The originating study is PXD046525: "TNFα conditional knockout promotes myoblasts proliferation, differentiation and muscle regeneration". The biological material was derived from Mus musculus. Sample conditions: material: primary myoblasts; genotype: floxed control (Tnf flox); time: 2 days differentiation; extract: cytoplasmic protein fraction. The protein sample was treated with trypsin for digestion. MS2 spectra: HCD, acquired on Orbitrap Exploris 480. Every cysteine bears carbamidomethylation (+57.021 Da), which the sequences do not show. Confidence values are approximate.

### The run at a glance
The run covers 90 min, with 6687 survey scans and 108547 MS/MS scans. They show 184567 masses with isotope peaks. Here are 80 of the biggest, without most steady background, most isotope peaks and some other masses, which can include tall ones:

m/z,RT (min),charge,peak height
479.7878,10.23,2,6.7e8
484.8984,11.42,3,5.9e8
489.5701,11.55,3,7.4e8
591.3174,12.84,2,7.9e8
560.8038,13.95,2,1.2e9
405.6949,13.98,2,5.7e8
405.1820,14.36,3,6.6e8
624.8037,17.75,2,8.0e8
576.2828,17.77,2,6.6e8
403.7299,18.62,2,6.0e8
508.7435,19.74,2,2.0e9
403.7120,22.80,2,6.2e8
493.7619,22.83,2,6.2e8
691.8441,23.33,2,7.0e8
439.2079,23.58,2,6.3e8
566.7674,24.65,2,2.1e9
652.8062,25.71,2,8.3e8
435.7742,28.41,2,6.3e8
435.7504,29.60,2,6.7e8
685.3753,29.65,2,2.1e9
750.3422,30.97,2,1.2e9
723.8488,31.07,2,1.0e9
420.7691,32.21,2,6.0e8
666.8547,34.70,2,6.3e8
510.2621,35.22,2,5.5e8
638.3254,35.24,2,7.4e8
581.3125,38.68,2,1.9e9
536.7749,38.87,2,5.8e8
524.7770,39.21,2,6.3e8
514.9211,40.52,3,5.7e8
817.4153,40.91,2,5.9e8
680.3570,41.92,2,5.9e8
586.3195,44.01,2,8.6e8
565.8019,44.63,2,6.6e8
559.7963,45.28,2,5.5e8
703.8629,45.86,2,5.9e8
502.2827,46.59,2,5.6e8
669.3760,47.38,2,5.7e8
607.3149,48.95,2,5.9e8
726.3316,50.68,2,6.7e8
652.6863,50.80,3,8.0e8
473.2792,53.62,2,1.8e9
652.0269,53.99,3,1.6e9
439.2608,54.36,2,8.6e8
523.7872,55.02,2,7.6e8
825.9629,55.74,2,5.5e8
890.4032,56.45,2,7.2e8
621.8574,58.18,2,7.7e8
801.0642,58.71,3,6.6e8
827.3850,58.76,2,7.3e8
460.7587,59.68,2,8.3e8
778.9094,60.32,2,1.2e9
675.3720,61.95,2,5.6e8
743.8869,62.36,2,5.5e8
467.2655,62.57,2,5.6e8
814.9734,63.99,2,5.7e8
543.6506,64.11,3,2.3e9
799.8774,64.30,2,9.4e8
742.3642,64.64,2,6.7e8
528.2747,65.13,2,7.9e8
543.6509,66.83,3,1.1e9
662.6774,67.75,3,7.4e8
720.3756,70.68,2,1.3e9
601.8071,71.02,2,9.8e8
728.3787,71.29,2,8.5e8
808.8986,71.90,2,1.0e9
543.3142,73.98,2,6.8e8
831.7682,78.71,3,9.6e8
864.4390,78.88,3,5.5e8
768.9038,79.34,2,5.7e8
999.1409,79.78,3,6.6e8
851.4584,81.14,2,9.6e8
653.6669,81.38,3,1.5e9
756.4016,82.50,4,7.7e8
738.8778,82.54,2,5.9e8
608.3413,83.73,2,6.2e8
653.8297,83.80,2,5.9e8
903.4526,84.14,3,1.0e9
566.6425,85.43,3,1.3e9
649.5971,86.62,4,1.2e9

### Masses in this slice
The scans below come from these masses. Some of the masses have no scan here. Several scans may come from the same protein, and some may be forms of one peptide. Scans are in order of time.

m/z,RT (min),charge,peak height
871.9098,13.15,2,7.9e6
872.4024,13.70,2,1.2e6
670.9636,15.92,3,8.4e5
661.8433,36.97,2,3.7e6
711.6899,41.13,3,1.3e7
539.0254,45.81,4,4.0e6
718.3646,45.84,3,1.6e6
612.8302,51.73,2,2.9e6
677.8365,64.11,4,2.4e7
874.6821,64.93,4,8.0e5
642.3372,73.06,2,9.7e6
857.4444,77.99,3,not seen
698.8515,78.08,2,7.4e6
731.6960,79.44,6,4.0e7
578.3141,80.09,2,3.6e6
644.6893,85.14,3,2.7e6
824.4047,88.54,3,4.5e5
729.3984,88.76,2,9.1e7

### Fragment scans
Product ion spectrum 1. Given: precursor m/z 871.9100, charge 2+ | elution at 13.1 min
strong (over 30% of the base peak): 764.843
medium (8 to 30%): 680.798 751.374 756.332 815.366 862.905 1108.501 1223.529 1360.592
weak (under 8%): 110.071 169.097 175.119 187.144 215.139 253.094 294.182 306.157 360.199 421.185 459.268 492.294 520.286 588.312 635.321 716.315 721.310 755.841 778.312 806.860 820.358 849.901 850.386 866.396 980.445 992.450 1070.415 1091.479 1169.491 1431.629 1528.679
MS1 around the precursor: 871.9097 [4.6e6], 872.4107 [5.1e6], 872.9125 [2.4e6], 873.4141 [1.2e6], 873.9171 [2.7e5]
Marked peaks: H immonium at 110.071, internal-PA at 169.097, y1 at 175.119, a2 at 187.144, b2 at 215.139, internal-HD at 253.094, b3-18 at 294.182, internal-PAH at 306.157, y3 at 360.199, internal-PAHD at 421.185, y4 at 459.268, a5 at 492.294, b5 at 520.286, y5 at 588.312, b6 at 635.321, y11^2 at 680.798, y12^2 at 716.315, y6 at 751.374, y13-18^2 at 755.841, y13-17^2 at 756.332, y13^2 at 764.843, y14-17^2 at 806.860, y14^2 at 815.366, precursor-18^2 at 862.905, y7 at 866.396, y8 at 980.445, b9 at 992.450, y9-17 at 1091.479, y9 at 1108.501, y10 at 1223.529, y11 at 1360.592, y12 at 1431.629, y13 at 1528.679
Best hit: ITPAHDQNDYEVGQR
Estimated confidence: secure, 99%
Next best: n/a
Protein: Valine--tRNA ligase (Vars1, Q9Z1Q9)

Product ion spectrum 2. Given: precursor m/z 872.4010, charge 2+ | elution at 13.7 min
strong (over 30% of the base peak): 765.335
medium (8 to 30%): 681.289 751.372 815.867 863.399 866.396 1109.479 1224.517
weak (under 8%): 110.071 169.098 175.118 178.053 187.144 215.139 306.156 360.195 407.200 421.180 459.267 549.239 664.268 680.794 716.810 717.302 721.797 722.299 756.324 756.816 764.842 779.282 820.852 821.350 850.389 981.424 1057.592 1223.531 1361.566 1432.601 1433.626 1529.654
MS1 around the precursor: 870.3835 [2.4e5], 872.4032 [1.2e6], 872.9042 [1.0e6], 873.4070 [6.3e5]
Against scan 1, the neutral mass is about 0.98 Da heavier. Shared peaks include scan 1's b2, y1, y3, y4, y6 and y7. Shifted by that mass, divided by the ion's charge: that scan's y8 to 981.424, y9 to 1109.479, y10 to 1224.517, y11 to 1361.566, y11^2 to 681.289.
Marked peaks: H immonium at 110.071, internal-PA at 169.098, y1 at 175.118, a2 at 187.144, b2 at 215.139, internal-PAH at 306.156, y3 at 360.195, internal-TPAH at 407.200, internal-PAHD at 421.180, y4 at 459.267, internal-PAHDQ at 549.239, internal-PAHDQN[+0.9840] at 664.268, y11^2 at 681.289, y12^2 at 716.810, y6 at 751.372, y13-18^2 at 756.324, y13-17^2 at 756.816, y13^2 at 765.335, y14^2 at 815.867, precursor-18^2 at 863.399, y7 at 866.396, y8 at 981.424, y9 at 1109.479, y10 at 1224.517, y11 at 1361.566, y12 at 1432.601, y13 at 1529.654
Best hit: ITPAHDQN[+0.9840]DYEVGQR
Estimated confidence: secure, 99%
Next best: n/a
Protein: Valine--tRNA ligase (Vars1, Q9Z1Q9)

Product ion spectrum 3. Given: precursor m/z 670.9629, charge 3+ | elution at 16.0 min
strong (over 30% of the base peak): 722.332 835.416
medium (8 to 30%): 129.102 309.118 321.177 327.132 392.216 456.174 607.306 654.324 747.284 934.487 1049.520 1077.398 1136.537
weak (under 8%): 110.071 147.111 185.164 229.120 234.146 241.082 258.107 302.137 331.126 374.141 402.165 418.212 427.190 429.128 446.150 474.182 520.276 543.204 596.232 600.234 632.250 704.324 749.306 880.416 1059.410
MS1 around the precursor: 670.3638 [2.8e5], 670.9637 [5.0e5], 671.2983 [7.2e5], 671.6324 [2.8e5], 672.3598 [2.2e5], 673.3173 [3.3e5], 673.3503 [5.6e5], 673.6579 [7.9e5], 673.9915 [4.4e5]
Marked peaks: y1-18 at 129.102, y1 at 147.111, internal-ID at 229.120, y2 at 234.146, internal-QE at 258.107, internal-SDV at 302.137, y3 at 321.177, b3-18 at 327.132, internal-DQS at 331.126, y4 at 392.216, internal-SADQ at 402.165, y8^2 at 418.212, internal-DQSD at 446.150, b4-18 at 456.174, b4 at 474.182, y5 at 520.276, b5-18 at 543.204, y6 at 607.306, b6 at 632.250, y7-18 at 704.324, y7 at 722.332, b7 at 747.284, y8 at 835.416, y9 at 934.487, y10 at 1049.520, b10 at 1077.398, y11 at 1136.537
Best hit: ESQESADQSDVIDSQASSK
Estimated confidence: secure, 99%
Next best: n/a
Protein: Osteopontin (Spp1, P10923)

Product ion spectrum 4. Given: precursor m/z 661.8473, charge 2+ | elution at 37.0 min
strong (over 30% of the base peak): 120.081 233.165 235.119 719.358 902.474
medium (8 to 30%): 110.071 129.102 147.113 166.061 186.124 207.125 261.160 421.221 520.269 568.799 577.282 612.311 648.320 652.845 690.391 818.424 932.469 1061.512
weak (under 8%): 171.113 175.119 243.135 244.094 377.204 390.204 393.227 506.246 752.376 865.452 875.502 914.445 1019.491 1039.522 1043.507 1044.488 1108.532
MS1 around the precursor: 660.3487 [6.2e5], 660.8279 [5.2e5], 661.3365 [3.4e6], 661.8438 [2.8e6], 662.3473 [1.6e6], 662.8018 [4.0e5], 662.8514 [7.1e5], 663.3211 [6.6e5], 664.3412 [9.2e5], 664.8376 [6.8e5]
Marked peaks: H immonium at 110.071, F immonium at 120.081, y1 at 175.119, internal-PH-28 at 207.125, internal-PH at 235.119, a4 at 393.227, b4 at 421.221, y9^2 at 520.269, y10^2 at 568.799, y11^2 at 612.311, precursor-18^2 at 652.845, y6 at 690.391, y8 at 902.474, y9 at 1039.522
Best hit: VSPHPDAFPSLR
Estimated confidence: secure, 99%
Next best: n/a
Protein: Valine--tRNA ligase (Vars1, Q9Z1Q9)

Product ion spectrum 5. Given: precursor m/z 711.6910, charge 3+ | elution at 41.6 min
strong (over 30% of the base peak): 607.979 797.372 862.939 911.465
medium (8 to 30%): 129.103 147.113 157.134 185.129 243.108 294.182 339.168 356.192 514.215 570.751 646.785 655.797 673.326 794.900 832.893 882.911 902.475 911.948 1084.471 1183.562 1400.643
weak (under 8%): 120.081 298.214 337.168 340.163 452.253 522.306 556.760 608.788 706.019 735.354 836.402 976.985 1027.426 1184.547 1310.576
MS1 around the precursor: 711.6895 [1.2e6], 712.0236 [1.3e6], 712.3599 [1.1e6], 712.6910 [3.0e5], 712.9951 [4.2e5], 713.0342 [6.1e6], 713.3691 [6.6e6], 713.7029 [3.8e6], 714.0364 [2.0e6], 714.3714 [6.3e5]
Marked peaks: F immonium at 120.081, y1-18 at 129.103, y1 at 147.113, b2 at 243.108, y2 at 294.182, internal-LLA at 298.214, b3-17 at 339.168, internal-PQN at 340.163, b3 at 356.192, b4-17 at 452.253, b5-18 at 522.306, precursor-17^3 at 706.019, y14^2 at 797.372, y15^2 at 832.893, b16^2 at 862.939, y9 at 1084.471, y10 at 1183.562
Best hit: QNLLAPQNAVSSEEKDDFK
Estimated confidence: secure, 99%
Next best: n/a
Protein: Osteopontin (Spp1, P10923)

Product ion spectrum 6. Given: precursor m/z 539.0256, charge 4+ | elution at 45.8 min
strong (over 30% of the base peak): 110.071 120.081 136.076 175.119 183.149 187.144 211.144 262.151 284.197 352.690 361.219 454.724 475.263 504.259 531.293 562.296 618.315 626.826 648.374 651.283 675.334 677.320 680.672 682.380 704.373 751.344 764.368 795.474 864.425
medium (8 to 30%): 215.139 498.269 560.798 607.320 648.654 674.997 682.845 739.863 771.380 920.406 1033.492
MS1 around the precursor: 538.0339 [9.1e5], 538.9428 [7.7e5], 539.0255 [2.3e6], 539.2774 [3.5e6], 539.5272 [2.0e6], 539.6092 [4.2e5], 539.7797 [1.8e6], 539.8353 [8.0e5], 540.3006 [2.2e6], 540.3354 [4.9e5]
Marked peaks: H immonium at 110.071, Y immonium at 136.076, y1 at 175.119, a2 at 183.149, b2 at 211.144, y2 at 262.151, y3 at 361.219, y4 at 475.263, b9^2 at 560.798, y5 at 562.296, y6 at 677.320, y17^3 at 680.672, y12-18^2 at 682.845, b6 at 771.380, y8 at 920.406, y9 at 1033.492
Best hit: IPPYHYIHVLDQN[+0.9840]SNVSR
Estimated confidence: secure, 98%
Next best: n/a
Protein: Major vault protein (Mvp, Q9EQK5)

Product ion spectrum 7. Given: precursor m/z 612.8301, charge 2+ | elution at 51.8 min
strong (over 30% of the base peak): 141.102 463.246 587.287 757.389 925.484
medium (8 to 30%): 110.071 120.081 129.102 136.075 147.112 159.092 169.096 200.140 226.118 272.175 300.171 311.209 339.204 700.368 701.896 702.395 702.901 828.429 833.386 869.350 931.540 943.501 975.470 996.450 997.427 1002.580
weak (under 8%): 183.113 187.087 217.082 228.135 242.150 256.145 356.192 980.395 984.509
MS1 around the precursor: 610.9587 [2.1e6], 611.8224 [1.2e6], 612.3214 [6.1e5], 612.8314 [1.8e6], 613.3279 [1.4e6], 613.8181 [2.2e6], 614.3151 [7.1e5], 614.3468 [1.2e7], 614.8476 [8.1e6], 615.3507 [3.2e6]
Marked peaks: internal-PA-28 at 141.102, W immonium at 159.092, internal-PA at 169.096, internal-PAG at 226.118, internal-GLG at 228.135, internal-AGL at 242.150, a2 at 272.175, b2 at 300.171, internal-PAGL at 339.204, y11^2 at 463.246, y7 at 587.287, y8 at 700.368, y9 at 757.389, y10 at 828.429, y11 at 925.484
Best hit: LWPAGLGGPGGSR
Estimated confidence: probable, 90%
Next best: n/a
Protein: Valine--tRNA ligase (Vars1, Q9Z1Q9)

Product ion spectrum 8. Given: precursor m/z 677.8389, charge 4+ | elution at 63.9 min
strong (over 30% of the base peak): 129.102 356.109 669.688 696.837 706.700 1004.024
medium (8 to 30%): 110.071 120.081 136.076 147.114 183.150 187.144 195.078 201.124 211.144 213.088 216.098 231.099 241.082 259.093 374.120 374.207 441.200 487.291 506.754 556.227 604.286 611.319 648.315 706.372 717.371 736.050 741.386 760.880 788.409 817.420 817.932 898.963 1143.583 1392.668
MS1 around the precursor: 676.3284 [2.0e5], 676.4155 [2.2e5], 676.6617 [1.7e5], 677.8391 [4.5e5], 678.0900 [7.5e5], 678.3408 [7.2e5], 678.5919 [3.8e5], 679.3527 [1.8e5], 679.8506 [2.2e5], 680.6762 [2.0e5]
Marked peaks: H immonium at 110.071, Y immonium at 136.076, internal-PL-28 at 183.150, internal-LS at 201.124, internal-PL at 211.144, internal-SQ at 216.098, a2 at 231.099, b2-18 at 241.082, b2 at 259.093, b3-18 at 356.109, b3 at 374.120, internal-PLY at 374.207, internal-PLYI at 487.291, y9^2 at 506.754, b5-18 at 556.227, y5 at 604.286, y12^2 at 648.315, y18^3 at 669.688, y13^2 at 696.837, y6 at 717.371, y20^3 at 741.386, y14^2 at 760.880, y7 at 788.409, y15^2 at 817.420, y16^2 at 898.963, y18^2 at 1004.024, y13 at 1392.668
Best hit: EEDLSQPLYIKPPADSHALGEWGR
Estimated confidence: secure, 99%
Next best: n/a
Protein: Polypeptide N-acetylgalactosaminyltransferase 4 (Galnt4, O08832)

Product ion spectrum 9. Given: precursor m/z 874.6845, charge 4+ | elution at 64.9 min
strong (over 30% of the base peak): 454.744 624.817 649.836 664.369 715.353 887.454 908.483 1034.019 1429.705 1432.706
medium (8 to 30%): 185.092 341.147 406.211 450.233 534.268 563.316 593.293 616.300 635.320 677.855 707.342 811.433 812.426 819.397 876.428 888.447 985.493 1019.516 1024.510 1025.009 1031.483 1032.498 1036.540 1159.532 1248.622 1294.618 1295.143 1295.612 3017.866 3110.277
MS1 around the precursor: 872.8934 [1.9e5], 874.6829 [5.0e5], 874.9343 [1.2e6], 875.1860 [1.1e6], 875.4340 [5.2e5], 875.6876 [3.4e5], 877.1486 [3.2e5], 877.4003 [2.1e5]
Marked peaks: internal-PS at 185.092, internal-PDQ at 341.147, internal-PPPN at 406.211, y4 at 450.233, y8^2 at 454.744, internal-PPPNQ at 534.268, y5 at 563.316, b11^2 at 593.293, y11-17^2 at 616.300, y11^2 at 624.817, internal-PPPNQT at 635.320, b12^2 at 649.836, y6 at 664.369, b13^2 at 715.353, y7 at 811.433, b8 at 887.454, y16^2 at 888.447, y8 at 908.483, y18^2 at 985.493, y9-17 at 1019.516, y19-18^2 at 1025.009, b19^2 at 1032.498, y19^2 at 1034.019, y9 at 1036.540, y11 at 1248.622, b24^2 at 1294.618, b13 at 1429.705, y13 at 1432.706
Best hit: AKDKESLDPSNLMPPPNQTPSPDQPFTLSTSR
Estimated confidence: probable, 90%
Next best: n/a
Protein: Holocytochrome c-type synthase (Hccs, P53702)

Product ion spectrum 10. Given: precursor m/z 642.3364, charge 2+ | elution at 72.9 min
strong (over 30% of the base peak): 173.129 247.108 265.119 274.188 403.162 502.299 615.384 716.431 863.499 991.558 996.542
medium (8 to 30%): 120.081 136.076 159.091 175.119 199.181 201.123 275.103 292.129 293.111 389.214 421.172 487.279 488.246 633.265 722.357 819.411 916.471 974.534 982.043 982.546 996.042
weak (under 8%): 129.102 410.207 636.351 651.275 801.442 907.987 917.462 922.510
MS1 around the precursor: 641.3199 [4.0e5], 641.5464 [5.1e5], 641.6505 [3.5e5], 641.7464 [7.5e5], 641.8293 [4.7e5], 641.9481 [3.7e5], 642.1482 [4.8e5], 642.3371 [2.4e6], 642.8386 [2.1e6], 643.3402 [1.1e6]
Marked peaks: F immonium at 120.081, Y immonium at 136.076, y1 at 175.119, a2 at 265.119, y2 at 274.188, b2-18 at 275.103, internal-YQ at 292.129, b2 at 293.111, y3 at 389.214, b3-18 at 403.162, b3 at 421.172, y8-18^2 at 487.279, y4 at 502.299, y5 at 615.384, b5-18 at 651.275, y6 at 716.431, y7 at 863.499, y8-17 at 974.534, y8 at 991.558
Best hit: EYQFTILDVR
Estimated confidence: secure, 99%
Next best: n/a
Protein: Holocytochrome c-type synthase (Hccs, P53702)

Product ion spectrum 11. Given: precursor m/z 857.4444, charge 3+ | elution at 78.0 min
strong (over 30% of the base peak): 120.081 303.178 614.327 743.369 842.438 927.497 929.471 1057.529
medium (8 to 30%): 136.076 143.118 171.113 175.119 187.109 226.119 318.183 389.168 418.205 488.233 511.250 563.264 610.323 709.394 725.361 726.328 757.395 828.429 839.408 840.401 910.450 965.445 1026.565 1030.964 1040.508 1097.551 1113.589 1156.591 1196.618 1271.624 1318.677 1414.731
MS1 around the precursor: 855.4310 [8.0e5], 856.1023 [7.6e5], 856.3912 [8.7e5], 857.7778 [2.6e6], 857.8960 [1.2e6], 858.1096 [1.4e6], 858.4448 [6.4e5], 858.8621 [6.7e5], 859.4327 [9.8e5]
Marked peaks: F immonium at 120.081, a2 at 143.118, b2 at 171.113, y1 at 175.119, internal-VS at 187.109, internal-PQ at 226.119, y2 at 303.178, b3 at 318.183, internal-SSVD at 389.168, y3 at 418.205, internal-PQN[+0.9840]GL at 511.250, internal-PQN[+0.9840]GLV at 610.323, y5 at 614.327, y6-18 at 725.361, y6 at 743.369, b8 at 828.429, y7 at 842.438, b9 at 927.497, y8 at 929.471, b10 at 1026.565, y9-17 at 1040.508, y9 at 1057.529, b11 at 1113.589, y10 at 1156.591, y11 at 1271.624, b14 at 1414.731
Best hit: AVFPQN[+0.9840]GLVVSSVDVQSVEPVDQR
Estimated confidence: probable, 95%
Next best: n/a
Protein: Major vault protein (Mvp, Q9EQK5)

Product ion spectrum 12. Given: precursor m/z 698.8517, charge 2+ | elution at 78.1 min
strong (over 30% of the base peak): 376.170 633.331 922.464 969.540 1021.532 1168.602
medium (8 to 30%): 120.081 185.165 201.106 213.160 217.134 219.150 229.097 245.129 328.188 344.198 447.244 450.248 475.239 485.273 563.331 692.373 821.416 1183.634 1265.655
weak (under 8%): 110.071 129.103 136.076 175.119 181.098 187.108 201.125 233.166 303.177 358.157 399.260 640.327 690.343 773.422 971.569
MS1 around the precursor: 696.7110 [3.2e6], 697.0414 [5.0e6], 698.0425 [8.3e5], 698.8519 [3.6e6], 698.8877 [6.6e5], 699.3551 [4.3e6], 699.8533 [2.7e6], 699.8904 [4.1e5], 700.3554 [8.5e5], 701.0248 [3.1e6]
Marked peaks: F immonium at 120.081, y1 at 175.119, a2 at 201.106, internal-VT at 201.125, internal-PF-28 at 217.134, internal-PF at 245.129, y2 at 303.177, internal-PFV at 344.198, b3-18 at 358.157, b3 at 376.170, a4 at 447.244, y3 at 450.248, b4 at 475.239, y4 at 563.331, y10^2 at 633.331, precursor-17^2 at 690.343, y5 at 692.373, y6 at 821.416, y7 at 922.464, y8 at 1021.532, y9 at 1168.602, y10 at 1265.655
Best hit: MPFVTEELFQR
Estimated confidence: secure, 99%
Next best: n/a
Protein: Valine--tRNA ligase (Vars1, Q9Z1Q9)

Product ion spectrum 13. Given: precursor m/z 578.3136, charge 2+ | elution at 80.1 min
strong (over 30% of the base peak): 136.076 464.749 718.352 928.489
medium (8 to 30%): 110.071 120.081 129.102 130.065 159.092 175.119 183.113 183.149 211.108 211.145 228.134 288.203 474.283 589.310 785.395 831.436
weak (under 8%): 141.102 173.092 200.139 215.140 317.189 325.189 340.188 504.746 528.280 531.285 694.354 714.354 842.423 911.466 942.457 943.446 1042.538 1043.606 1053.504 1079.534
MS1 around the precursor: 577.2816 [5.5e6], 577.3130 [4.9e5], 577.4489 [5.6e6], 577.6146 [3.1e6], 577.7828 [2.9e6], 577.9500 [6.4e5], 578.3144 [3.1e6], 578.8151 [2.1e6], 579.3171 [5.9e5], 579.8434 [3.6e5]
Marked peaks: W immonium at 159.092, y1 at 175.119, internal-PL-28 at 183.149, a2 at 200.139, b2-17 at 211.108, internal-PL at 211.145, b2 at 228.134, y2 at 288.203, b3 at 325.189, internal-PLE at 340.188, y7^2 at 464.749, y3 at 474.283, y4 at 589.310, y5 at 718.352, y6 at 831.436, y7-17 at 911.466, y7 at 928.489, y8 at 1042.538
Best hit: LNPLEDWLR
Estimated confidence: secure, 99%
Next best: n/a
Protein: Valine--tRNA ligase (Vars1, Q9Z1Q9)

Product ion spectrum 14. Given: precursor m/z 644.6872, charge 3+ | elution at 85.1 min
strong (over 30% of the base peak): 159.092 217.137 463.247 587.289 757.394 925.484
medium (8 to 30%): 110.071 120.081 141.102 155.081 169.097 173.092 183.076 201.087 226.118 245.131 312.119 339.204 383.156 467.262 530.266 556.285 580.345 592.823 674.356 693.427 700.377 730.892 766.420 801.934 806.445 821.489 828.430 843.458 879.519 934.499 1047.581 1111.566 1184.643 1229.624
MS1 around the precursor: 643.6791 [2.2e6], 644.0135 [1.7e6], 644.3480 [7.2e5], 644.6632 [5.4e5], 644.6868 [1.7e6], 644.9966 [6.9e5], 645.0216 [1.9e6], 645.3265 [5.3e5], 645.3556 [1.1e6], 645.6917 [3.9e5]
Relative to scan 7, the neutral mass is about 707.39 Da heavier. Recurring here: that scan's y7, y8, y9, y10, y11 and y11^2.
Marked peaks: internal-AP-28 at 141.102, internal-GP at 155.081, W immonium at 159.092, internal-AP at 169.097, b3 at 226.118, internal-APAV at 339.204, y11^2 at 463.247, b6 at 467.262, y6 at 530.266, y12^2 at 556.285, internal-PAVAQL at 580.345, y7 at 587.289, y8 at 700.377, y9 at 757.394, b9 at 821.489, y10 at 828.430, y11 at 925.484, y12 at 1111.566
Best hit: GAPAVAQLLWPAGLGGPGGSR
Estimated confidence: probable, 90%
Next best: n/a
Protein: Valine--tRNA ligase (Vars1, Q9Z1Q9)

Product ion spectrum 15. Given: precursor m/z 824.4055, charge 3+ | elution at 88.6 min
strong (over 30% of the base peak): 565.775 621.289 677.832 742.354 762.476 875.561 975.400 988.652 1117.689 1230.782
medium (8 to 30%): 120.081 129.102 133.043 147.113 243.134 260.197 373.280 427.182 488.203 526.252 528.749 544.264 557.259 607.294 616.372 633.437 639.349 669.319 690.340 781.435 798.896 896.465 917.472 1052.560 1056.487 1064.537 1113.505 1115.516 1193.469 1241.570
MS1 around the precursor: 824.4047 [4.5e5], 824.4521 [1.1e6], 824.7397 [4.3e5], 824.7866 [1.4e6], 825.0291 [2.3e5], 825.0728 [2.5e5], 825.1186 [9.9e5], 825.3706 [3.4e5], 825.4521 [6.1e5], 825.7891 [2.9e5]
Marked peaks: y1-18 at 129.102, y1 at 147.113, b4-18 at 427.182, y9^2 at 488.203, b5-18 at 526.252, b5 at 544.264, y9 at 975.400, b10 at 1052.560, y11 at 1193.469
Best hit: ESLDVIPVAQLLSMPSDQDNN[+0.9840]GK
Estimated confidence: uncertain, 45%
Next best: ESLDVIPVAQLLSMPSDQDN[+0.9840]NGK [outside chance, 10%]; anything else [uncertain, 45%]
The doubt is over which residue is modified.
Protein: Osteopontin (Spp1, P10923), if the peptide is right

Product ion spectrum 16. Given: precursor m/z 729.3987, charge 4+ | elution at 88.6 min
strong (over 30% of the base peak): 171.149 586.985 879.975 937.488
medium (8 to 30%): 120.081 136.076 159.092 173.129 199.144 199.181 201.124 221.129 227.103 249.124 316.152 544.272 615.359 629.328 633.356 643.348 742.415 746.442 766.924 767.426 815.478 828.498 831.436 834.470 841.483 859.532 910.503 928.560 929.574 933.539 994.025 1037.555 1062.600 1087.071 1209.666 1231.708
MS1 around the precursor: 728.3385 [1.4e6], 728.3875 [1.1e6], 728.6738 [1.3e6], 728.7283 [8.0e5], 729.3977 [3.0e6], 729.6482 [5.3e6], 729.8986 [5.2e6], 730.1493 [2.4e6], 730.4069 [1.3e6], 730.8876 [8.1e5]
Marked peaks: F immonium at 120.081, a2 at 171.149, internal-SL-28 at 173.129, b2 at 199.144, internal-SL at 201.124, internal-FT-28 at 221.129, internal-PE at 227.103, internal-FT at 249.124, internal-SLD at 316.152, y16^3 at 586.985, y6 at 615.359, b6 at 629.328, b7 at 742.415, y14^2 at 766.924, y14^2 iso1 at 767.426, y8 at 815.478, b8 at 841.483, y16^2 at 879.975, b9-18 at 910.503, y9 at 928.560, y17^2 at 937.488, y18^2 at 994.025, y19^2 at 1037.555, y20^2 at 1087.071
Best hit: VVFGPELVSLDPEEQFTVLSLSAGRPK
Estimated confidence: probable, 90%
Next best: n/a
Protein: Major vault protein (Mvp, Q9EQK5)

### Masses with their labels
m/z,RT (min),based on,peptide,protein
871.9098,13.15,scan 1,ITPAHDQNDYEVGQR,Vars1
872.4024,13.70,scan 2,ITPAHDQN[+0.9840]DYEVGQR,Vars1
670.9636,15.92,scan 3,ESQESADQSDVIDSQASSK,Spp1
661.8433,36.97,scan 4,VSPHPDAFPSLR,Vars1
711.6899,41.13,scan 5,QNLLAPQNAVSSEEKDDFK,Spp1
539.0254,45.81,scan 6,IPPYHYIHVLDQN[+0.9840]SNVSR,Mvp
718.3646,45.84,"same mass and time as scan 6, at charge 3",IPPYHYIHVLDQN[+0.9840]SNVSR,Mvp
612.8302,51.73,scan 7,LWPAGLGGPGGSR,Vars1
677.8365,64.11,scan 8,EEDLSQPLYIKPPADSHALGEWGR,Galnt4
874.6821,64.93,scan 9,AKDKESLDPSNLMPPPNQTPSPDQPFTLSTSR,Hccs
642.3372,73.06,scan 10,EYQFTILDVR,Hccs
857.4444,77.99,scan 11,AVFPQN[+0.9840]GLVVSSVDVQSVEPVDQR,Mvp
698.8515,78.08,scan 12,MPFVTEELFQR,Vars1
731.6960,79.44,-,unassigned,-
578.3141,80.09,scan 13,LNPLEDWLR,Vars1
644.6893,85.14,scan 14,GAPAVAQLLWPAGLGGPGGSR,Vars1
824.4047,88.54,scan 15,ESLDVIPVAQLLSMPSDQDNN[+0.9840]GK (only a guess),"Spp1, if the peptide is right"
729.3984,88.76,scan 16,VVFGPELVSLDPEEQFTVLSLSAGRPK,Mvp

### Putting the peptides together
- Scans 1, 2, 4, 7, 12, 13 and 14: 6 peptides of Valine--tRNA ligase (Vars1, Q9Z1Q9). These scans cover residues 6-17, 71-91, 139-147, 591-605 and 1063-1073 of its 1263 residues.
- Scans 3 and 5: 2 peptides of Osteopontin (Spp1, P10923). These scans cover residues 51-69 and 230-248 of its 294 residues. Scan 15 may belong here too.
- Scans 6, 11 and 16: 3 peptides of Major vault protein (Mvp, Q9EQK5). These scans cover residues 10-27, 480-506 and 626-649 of its 861 residues.
- Scans 9 and 10: 2 peptides of Holocytochrome c-type synthase (Hccs, P53702). These scans cover residues 77-108 and 241-250 of its 272 residues.